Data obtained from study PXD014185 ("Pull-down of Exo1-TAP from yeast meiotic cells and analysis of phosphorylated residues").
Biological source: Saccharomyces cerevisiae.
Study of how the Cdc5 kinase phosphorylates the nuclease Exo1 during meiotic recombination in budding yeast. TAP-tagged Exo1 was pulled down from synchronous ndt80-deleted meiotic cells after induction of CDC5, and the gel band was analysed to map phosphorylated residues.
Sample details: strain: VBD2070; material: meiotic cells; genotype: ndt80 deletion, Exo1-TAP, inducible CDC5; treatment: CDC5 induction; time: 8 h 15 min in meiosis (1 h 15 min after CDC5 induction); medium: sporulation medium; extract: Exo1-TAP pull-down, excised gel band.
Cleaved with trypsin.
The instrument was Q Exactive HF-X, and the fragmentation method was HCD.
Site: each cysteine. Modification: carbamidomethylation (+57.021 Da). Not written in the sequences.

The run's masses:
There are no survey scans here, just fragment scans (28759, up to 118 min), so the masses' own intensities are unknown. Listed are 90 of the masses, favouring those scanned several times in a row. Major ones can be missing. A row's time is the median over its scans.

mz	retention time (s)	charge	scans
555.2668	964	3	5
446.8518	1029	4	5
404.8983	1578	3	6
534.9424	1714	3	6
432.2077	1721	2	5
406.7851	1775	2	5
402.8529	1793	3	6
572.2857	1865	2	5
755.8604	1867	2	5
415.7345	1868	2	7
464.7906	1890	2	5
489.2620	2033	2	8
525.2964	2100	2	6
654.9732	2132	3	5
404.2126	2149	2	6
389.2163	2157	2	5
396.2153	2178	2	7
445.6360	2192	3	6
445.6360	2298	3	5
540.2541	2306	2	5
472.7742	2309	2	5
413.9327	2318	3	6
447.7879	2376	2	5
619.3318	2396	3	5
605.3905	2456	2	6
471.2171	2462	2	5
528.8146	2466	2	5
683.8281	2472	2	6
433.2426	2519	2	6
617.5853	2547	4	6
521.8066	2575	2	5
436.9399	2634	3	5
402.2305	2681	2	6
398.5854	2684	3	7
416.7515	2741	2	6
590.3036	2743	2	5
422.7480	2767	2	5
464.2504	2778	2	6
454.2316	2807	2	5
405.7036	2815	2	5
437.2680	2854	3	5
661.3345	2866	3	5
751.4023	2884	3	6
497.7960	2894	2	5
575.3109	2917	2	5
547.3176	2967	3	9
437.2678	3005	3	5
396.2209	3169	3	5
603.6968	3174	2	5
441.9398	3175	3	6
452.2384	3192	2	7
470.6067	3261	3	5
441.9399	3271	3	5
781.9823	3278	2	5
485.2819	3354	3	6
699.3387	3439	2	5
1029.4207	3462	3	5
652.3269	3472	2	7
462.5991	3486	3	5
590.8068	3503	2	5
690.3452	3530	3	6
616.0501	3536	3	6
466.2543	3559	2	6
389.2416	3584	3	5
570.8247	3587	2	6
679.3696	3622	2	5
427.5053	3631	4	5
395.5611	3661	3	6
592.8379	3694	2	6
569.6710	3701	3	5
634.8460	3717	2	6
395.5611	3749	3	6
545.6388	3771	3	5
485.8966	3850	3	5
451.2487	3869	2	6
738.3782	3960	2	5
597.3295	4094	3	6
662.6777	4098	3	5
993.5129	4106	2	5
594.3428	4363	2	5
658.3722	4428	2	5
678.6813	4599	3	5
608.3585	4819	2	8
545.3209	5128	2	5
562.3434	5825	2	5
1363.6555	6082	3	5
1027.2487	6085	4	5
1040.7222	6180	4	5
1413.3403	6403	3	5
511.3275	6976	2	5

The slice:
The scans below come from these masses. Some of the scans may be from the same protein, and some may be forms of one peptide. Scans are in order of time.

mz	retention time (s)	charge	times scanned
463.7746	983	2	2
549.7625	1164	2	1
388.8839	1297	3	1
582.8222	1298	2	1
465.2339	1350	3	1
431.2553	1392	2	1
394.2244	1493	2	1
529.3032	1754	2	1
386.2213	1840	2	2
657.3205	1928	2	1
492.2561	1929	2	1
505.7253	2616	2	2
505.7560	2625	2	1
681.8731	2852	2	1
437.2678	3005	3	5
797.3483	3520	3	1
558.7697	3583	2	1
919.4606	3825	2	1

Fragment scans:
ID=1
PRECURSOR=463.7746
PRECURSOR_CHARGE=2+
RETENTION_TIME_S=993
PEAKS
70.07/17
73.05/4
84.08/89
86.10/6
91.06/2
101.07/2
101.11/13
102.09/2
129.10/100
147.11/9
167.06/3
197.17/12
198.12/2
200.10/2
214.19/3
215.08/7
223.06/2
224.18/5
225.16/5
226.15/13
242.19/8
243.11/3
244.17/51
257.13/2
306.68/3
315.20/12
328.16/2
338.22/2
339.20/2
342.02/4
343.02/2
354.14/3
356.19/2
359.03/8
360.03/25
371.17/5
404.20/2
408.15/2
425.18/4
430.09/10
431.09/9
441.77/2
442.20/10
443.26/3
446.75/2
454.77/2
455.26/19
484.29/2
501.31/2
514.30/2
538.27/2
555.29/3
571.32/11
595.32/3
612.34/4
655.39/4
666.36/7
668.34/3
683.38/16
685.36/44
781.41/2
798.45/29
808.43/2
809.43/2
Ranked matches:
1. KLNGAQAPK: 75%
Fragment assignments:
- imm P, 70.07
- imm K-NH3, 84.08
- imm L/I, 86.10
- imm Q, 101.07
- a1, 101.11
- y1-H2O, 129.10
- y1, 147.11
- b4-H2O 2+, 198.12
- AQ internal, 200.10
- a2, 214.19
- b2-H2O, 224.18
- b2-NH3, 225.16
- y2-H2O, 226.15
- b2, 242.19
- NGA internal, 243.11
- y2, 244.17
- GAQ internal, 257.13
- b6 2+, 306.68
- y3, 315.20
- GAQA internal, 328.16
- b3-H2O, 338.22
- b3-NH3, 339.20
- LNGA internal, 356.19
- NGAQ internal, 371.17
- y4, 443.26
- prec-H2O 2+, 454.77
- prec-NH3 2+, 455.26
- b5, 484.29
- y5, 514.30
- y6, 571.32
- b6-NH3, 595.32
- b6, 612.34
- a7, 655.39
- b7-NH3, 666.36
- y7-NH3, 668.34
- b7, 683.38
- y7, 685.36
- y8-NH3, 781.41
- y8, 798.45

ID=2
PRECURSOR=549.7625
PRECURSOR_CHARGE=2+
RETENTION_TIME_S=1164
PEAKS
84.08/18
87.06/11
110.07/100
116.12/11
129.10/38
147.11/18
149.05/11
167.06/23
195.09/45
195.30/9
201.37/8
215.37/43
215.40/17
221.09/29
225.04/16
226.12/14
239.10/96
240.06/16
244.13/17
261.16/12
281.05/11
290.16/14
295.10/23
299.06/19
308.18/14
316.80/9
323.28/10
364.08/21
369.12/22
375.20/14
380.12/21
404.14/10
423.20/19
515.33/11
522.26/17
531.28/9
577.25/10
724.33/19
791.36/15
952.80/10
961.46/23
Ranked matches:
1. HGIDVSDNNK: 99%
From: Endoplasmic reticulum chaperone BiP (KAR2, P16474)
Fragment assignments:
- imm K-NH3, 84.08
- imm N, 87.06
- imm H, 110.07
- y1-H2O, 129.10
- y1, 147.11
- b2, 195.09
- y2-NH3, 244.13
- y2, 261.16
- b3-H2O, 290.16
- b3, 308.18
- y3, 375.20
- b4, 423.20
- b5, 522.26
- y5, 577.25
- b7, 724.33
- y7, 791.36
- y9, 961.46

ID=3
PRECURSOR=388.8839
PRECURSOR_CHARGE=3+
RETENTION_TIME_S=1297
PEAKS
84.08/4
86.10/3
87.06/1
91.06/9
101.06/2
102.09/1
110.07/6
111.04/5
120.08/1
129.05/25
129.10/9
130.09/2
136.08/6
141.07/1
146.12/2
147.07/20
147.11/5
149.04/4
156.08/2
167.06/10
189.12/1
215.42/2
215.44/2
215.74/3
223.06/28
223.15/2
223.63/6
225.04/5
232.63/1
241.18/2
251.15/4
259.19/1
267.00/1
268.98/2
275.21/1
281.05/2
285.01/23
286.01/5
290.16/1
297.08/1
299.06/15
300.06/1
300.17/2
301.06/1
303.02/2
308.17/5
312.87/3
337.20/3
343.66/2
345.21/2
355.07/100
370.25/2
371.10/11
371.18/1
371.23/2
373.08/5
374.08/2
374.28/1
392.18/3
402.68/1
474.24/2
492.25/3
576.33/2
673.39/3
Ranked matches:
1. HLGPSPSDVKK: 90%
From: Glycine dehydrogenase (decarboxylating), mitochondrial (GCV2, P49095)
Fragment assignments:
- imm K-NH3, 84.08
- imm L/I, 86.10
- imm H, 110.07
- y1-H2O, 129.10
- y1-NH3, 130.09
- y1, 147.11
- a2, 223.15
- b2, 251.15
- y2, 275.21
- b3-H2O, 290.16
- b3, 308.17
- y6 2+, 337.20
- y3, 374.28
- b5-H2O, 474.24
- b5, 492.25
- y5, 576.33
- y6, 673.39

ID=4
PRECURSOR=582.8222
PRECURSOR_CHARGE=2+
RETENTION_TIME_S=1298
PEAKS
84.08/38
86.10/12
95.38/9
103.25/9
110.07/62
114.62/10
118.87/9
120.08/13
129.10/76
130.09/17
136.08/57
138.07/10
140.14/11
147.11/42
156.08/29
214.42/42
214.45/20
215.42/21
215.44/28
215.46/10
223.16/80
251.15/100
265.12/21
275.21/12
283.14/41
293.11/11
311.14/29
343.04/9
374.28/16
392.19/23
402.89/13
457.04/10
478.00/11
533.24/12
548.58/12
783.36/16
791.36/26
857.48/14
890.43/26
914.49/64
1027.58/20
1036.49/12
The same neutral mass as scan 3, at another charge and at about the same time. Shared peaks include scan 3's b2, y1, y2 and y3.
Ranked matches:
1. HLGPSPSDVKK: 99%
From: Glycine dehydrogenase (decarboxylating), mitochondrial (GCV2, P49095)
Fragment assignments:
- imm K-NH3, 84.08
- imm L/I, 86.10
- imm H, 110.07
- y1-H2O, 129.10
- y1-NH3, 130.09
- y1, 147.11
- a2, 223.16
- b2, 251.15
- y2, 275.21
- y3, 374.28
- b8, 791.36
- y8, 857.48
- b9, 890.43
- y9, 914.49
- y10, 1027.58

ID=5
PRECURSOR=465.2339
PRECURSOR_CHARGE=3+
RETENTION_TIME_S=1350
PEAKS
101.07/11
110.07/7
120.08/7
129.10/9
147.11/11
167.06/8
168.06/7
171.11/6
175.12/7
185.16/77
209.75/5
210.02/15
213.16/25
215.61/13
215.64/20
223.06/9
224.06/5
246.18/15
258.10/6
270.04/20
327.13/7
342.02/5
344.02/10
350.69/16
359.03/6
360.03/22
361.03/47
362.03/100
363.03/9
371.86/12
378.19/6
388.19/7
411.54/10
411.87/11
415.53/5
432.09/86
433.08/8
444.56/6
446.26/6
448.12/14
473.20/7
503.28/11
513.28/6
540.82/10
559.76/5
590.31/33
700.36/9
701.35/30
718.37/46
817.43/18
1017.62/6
Ranked matches: no reliable match

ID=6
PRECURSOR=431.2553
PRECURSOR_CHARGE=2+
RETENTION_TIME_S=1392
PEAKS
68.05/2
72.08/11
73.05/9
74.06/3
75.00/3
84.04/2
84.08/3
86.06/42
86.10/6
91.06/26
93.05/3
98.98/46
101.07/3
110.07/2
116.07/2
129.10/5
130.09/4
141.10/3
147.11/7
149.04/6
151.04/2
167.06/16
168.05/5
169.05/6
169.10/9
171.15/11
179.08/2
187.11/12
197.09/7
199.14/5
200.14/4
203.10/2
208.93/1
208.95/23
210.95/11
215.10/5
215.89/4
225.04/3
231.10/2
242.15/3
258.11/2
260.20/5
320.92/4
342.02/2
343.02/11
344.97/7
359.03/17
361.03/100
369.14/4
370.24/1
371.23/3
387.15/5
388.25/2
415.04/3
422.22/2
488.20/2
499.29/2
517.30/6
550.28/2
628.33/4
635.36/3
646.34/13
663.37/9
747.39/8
Ranked matches:
1. VVLQTSSK: 90%
From: Mitochondrial carnitine carrier (CRC1, Q12289)
Fragment assignments:
- imm V, 72.08
- imm T, 74.06
- imm Q-NH3, 84.04
- imm K-NH3, 84.08
- imm L/I, 86.10
- imm Q, 101.07
- y1-H2O, 129.10
- y1-NH3, 130.09
- y1, 147.11
- a2, 171.15
- b2, 199.14
- y4-NH3 2+, 203.10
- y4, 422.22
- y5, 550.28
- y6-NH3, 646.34
- y6, 663.37

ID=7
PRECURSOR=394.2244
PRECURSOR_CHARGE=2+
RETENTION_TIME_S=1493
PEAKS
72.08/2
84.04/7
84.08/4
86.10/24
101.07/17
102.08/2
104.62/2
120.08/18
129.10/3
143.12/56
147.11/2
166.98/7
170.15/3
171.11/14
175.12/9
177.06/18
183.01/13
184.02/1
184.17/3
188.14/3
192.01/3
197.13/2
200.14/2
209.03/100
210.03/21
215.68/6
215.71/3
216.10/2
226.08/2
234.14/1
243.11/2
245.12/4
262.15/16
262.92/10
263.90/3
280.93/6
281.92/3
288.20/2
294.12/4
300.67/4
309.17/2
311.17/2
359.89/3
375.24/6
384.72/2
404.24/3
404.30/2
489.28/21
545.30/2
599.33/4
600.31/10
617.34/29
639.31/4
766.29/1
Ranked matches:
1. GLQNISR: 98%
From: Glycine dehydrogenase (decarboxylating), mitochondrial (GCV2, P49095)
Fragment assignments:
- imm Q-NH3, 84.04
- imm L/I, 86.10
- imm Q, 101.07
- a2, 143.12
- b2, 171.11
- y1, 175.12
- y2-NH3, 245.12
- y2, 262.15
- y5 2+, 309.17
- y3, 375.24
- y4, 489.28
- y5-H2O, 599.33
- y5-NH3, 600.31
- y5, 617.34

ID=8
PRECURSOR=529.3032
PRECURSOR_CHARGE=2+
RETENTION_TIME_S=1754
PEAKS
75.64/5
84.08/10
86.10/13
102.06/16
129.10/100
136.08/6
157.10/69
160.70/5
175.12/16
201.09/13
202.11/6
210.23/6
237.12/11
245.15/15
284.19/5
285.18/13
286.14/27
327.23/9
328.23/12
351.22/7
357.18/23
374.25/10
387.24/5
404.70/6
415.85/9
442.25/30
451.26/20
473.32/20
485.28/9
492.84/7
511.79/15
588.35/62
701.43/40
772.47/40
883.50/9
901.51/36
Ranked matches:
1. GVEAIDVAKR: 99%
From: Glycine dehydrogenase (decarboxylating), mitochondrial (GCV2, P49095)
Fragment assignments:
- imm K-NH3, 84.08
- imm L/I, 86.10
- imm E, 102.06
- a2, 129.10
- b2, 157.10
- y1, 175.12
- EA internal, 201.09
- b3, 286.14
- y6 2+, 351.22
- b4, 357.18
- y3, 374.25
- b9 2+, 442.25
- y8 2+, 451.26
- y4, 473.32
- y5, 588.35
- y6, 701.43
- y7, 772.47
- b9, 883.50
- y8, 901.51

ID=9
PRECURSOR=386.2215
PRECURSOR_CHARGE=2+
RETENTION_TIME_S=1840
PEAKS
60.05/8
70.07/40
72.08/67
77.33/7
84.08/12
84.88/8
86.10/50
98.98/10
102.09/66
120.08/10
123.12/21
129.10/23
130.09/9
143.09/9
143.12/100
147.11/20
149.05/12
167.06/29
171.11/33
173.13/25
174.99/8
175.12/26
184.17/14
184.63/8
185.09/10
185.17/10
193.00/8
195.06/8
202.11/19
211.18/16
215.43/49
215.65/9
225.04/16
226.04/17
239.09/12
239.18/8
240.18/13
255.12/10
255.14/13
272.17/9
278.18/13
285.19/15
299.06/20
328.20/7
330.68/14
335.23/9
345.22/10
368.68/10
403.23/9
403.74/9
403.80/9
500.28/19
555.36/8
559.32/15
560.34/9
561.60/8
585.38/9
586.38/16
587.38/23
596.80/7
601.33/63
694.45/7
Ranked matches:
1. AVTDLPR: 65%
From: Regulatory protein ADR1 (ADR1, P07248), if the peptide is right
Fragment assignments:
- imm P, 70.07
- imm V, 72.08
- imm L/I, 86.10
- a2, 143.12
- b2, 171.11
- y1, 175.12
- y2-NH3, 255.14
- y2, 272.17
- y5, 601.33

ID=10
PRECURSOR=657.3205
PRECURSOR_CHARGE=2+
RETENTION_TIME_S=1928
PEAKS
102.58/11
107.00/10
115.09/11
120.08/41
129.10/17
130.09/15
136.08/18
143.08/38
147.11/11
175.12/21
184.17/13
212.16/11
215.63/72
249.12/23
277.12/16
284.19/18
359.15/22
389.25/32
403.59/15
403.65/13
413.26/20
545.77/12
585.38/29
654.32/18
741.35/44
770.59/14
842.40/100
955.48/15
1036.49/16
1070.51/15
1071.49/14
Ranked matches:
1. AATDITSTQYSR: 99%
From: Glycine dehydrogenase (decarboxylating), mitochondrial (GCV2, P49095)
Fragment assignments:
- a2, 115.09
- imm Y, 136.08
- b2, 143.08
- y1, 175.12
- b4, 359.15
- y5, 654.32
- y6, 741.35
- y7, 842.40
- y8, 955.48
- y9, 1070.51

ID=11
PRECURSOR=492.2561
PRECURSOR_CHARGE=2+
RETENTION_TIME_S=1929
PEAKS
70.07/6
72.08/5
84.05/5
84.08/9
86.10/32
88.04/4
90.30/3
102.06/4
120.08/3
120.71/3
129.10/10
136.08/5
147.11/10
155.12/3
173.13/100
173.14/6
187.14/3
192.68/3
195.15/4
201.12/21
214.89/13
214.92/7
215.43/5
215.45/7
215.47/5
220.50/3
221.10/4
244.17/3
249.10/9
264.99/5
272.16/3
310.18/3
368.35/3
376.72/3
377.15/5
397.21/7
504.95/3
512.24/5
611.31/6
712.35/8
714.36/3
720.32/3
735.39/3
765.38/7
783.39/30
Ranked matches:
1. SIATVDSYK: 99%
From: Uncharacterized protein YOL098C (YOL098C, Q12496)
Fragment assignments:
- imm V, 72.08
- imm K-NH3, 84.08
- imm L/I, 86.10
- imm D, 88.04
- y1-H2O, 129.10
- imm Y, 136.08
- y1, 147.11
- a2, 173.13
- b2, 201.12
- a3, 244.17
- b3, 272.16
- y2, 310.18
- y3, 397.21
- y4, 512.24
- y5, 611.31
- y6, 712.35
- y7-H2O, 765.38
- y7, 783.39

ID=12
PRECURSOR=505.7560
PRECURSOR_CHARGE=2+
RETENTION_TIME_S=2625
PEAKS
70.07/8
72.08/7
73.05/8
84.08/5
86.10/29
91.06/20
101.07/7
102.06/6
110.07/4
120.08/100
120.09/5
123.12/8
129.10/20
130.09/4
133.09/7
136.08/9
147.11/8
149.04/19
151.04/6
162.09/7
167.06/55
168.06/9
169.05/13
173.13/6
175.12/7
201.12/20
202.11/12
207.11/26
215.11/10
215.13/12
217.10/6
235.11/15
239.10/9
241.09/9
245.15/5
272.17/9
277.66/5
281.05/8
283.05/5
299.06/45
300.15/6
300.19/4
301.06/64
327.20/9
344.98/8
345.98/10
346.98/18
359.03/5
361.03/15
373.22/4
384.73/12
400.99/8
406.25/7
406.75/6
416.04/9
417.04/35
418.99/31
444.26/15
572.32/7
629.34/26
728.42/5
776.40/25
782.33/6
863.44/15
Ranked matches:
1. FSFGQATPR: 99%
From: DNA replication licensing factor MCM7 (MCM7, P38132)
Fragment assignments:
- imm P, 70.07
- imm Q, 101.07
- imm F, 120.08
- y1, 175.12
- a2, 207.11
- b2-H2O, 217.10
- b2, 235.11
- y2, 272.17
- y5-H2O 2+, 277.66
- y3, 373.22
- y4, 444.26
- y5, 572.32
- y6, 629.34
- y7, 776.40
- y8, 863.44

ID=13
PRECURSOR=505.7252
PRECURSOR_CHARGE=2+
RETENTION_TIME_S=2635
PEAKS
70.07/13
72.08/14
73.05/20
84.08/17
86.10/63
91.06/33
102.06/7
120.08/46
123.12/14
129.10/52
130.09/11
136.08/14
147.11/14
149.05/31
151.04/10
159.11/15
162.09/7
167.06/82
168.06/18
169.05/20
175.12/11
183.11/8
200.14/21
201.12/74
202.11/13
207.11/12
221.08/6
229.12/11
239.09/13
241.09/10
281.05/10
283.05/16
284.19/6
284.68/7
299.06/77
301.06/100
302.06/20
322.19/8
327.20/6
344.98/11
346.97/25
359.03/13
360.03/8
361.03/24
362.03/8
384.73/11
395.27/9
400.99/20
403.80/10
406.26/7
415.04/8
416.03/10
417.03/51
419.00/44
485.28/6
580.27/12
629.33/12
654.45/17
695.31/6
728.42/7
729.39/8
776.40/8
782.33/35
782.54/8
Ranked matches:
1. DLSDEEFR: 95%
From: Ornithine carbamoyltransferase (ARG3, P05150)
Fragment assignments:
- imm L/I, 86.10
- imm E, 102.06
- imm F, 120.08
- y1, 175.12
- a2, 201.12
- b2, 229.12
- y2, 322.19
- y4, 580.27
- y5, 695.31
- y6, 782.33

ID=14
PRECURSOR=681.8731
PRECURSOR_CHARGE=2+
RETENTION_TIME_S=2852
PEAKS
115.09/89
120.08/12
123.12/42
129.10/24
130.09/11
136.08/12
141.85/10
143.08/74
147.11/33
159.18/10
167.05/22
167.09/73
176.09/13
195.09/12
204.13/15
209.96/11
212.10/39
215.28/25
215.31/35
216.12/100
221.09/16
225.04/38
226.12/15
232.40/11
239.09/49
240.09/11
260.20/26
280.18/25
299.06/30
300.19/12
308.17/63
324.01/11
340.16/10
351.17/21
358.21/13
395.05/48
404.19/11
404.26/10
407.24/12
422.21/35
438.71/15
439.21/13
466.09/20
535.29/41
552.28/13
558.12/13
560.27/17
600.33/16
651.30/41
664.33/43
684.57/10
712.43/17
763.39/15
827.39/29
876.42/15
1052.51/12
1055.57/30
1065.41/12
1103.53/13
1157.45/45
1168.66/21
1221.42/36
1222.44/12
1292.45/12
Ranked matches: unassigned

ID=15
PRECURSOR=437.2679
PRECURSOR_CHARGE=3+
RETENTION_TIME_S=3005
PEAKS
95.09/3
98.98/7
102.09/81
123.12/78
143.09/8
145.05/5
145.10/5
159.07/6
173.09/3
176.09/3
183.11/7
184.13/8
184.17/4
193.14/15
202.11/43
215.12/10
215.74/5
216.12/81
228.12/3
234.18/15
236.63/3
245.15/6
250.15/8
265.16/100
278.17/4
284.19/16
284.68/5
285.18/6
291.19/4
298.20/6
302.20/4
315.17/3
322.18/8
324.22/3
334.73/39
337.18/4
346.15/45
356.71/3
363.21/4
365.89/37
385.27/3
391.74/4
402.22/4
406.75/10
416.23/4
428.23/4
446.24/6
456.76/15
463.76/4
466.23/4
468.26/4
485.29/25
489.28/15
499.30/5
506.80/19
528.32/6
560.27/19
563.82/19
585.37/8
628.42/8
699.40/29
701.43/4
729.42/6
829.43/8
Ranked matches: unassigned

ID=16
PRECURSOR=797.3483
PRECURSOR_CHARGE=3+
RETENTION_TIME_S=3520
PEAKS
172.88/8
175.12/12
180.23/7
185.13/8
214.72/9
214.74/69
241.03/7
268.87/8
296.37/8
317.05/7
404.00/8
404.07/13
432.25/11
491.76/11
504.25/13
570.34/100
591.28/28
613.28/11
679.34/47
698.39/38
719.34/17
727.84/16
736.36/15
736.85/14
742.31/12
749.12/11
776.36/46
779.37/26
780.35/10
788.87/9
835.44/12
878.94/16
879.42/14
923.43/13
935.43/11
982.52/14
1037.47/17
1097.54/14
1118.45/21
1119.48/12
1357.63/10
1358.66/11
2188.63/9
Ranked matches:
1. M(ox)HSQLENFDFSNFGQSSNAGR at M+1: 95%
From: AP-3 complex subunit delta (APL5, Q08951)
Fragment assignments:
- y1, 175.12
- y5, 504.25
- y6, 591.28
- b5, 613.28
- y7, 719.34
- b6, 742.31
- y8, 776.36
- y9, 923.43
- y10, 1037.47
- b9, 1118.45

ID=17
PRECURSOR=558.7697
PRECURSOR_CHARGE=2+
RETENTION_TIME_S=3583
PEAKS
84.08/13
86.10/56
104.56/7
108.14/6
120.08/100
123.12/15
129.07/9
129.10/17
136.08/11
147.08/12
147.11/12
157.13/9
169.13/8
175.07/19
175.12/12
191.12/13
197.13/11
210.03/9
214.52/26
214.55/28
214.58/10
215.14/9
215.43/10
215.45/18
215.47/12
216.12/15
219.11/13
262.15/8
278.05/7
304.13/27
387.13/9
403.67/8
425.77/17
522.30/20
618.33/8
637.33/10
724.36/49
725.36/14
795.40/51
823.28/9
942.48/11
Ranked matches:
1. SSFASDFLSR: 99%
From: 6-phosphofructo-2-kinase 1 (PFK26, P40433)
Fragment assignments:
- imm L/I, 86.10
- imm F, 120.08
- a2, 147.08
- b2, 175.07
- y1, 175.12
- FA-CO internal, 191.12
- FA internal, 219.11
- y2, 262.15
- b3-H2O, 304.13
- y4, 522.30
- y5, 637.33
- y6, 724.36
- y7, 795.40

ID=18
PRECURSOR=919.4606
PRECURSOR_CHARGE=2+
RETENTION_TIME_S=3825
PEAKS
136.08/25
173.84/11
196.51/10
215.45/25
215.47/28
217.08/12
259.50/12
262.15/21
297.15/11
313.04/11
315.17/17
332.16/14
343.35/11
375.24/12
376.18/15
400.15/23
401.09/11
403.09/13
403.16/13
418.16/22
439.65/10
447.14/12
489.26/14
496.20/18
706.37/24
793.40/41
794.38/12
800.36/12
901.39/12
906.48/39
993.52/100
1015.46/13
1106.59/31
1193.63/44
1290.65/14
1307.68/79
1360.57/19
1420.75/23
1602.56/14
Ranked matches:
1. TDNSLNSLSLSTTEISR: 99%
From: AP-3 complex subunit delta (APL5, Q08951)
Fragment assignments:
- b2, 217.08
- y2, 262.15
- NSL-H2O internal, 297.15
- NSL internal, 315.17
- y3, 375.24
- b4-H2O, 400.15
- b4, 418.16
- y6, 706.37
- y7, 793.40
- y8, 906.48
- y9, 993.52
- y10, 1106.59
- y11, 1193.63
- y12-NH3, 1290.65
- y12, 1307.68
- y13, 1420.75

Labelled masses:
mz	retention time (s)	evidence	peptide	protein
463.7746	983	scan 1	KLNGAQAPK (uncertain)	-
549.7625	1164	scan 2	HGIDVSDNNK	KAR2
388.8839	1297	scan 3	HLGPSPSDVKK	GCV2
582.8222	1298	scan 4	HLGPSPSDVKK	GCV2
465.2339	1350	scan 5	unlabelled	-
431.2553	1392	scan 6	VVLQTSSK	CRC1
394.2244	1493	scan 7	GLQNISR	GCV2
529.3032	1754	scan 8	GVEAIDVAKR	GCV2
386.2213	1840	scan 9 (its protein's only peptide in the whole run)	AVTDLPR (uncertain)	ADR1, if the peptide is right (rests on one peptide)
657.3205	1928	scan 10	AATDITSTQYSR	GCV2
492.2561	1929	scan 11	SIATVDSYK	YOL098C
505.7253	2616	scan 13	DLSDEEFR	ARG3
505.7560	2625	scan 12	FSFGQATPR	MCM7
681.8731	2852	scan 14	unlabelled	-
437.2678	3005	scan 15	unlabelled	-
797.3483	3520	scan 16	M(ox)HSQLENFDFSNFGQSSNAGR at M+1	APL5
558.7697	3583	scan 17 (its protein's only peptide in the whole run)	SSFASDFLSR	PFK26 (rests on one peptide)
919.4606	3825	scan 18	TDNSLNSLSLSTTEISR	APL5

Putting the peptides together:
- Scans 3, 4, 7, 8 and 10: 4 peptides of Glycine dehydrogenase (decarboxylating), mitochondrial (GCV2, P49095). These scans cover residues 40-51, 71-81, 421-427 and 897-906 of its 1034 residues.
- Scans 16 and 18: 2 peptides of AP-3 complex subunit delta (APL5, Q08951). These scans cover residues 767-783 and 835-855 of its 932 residues.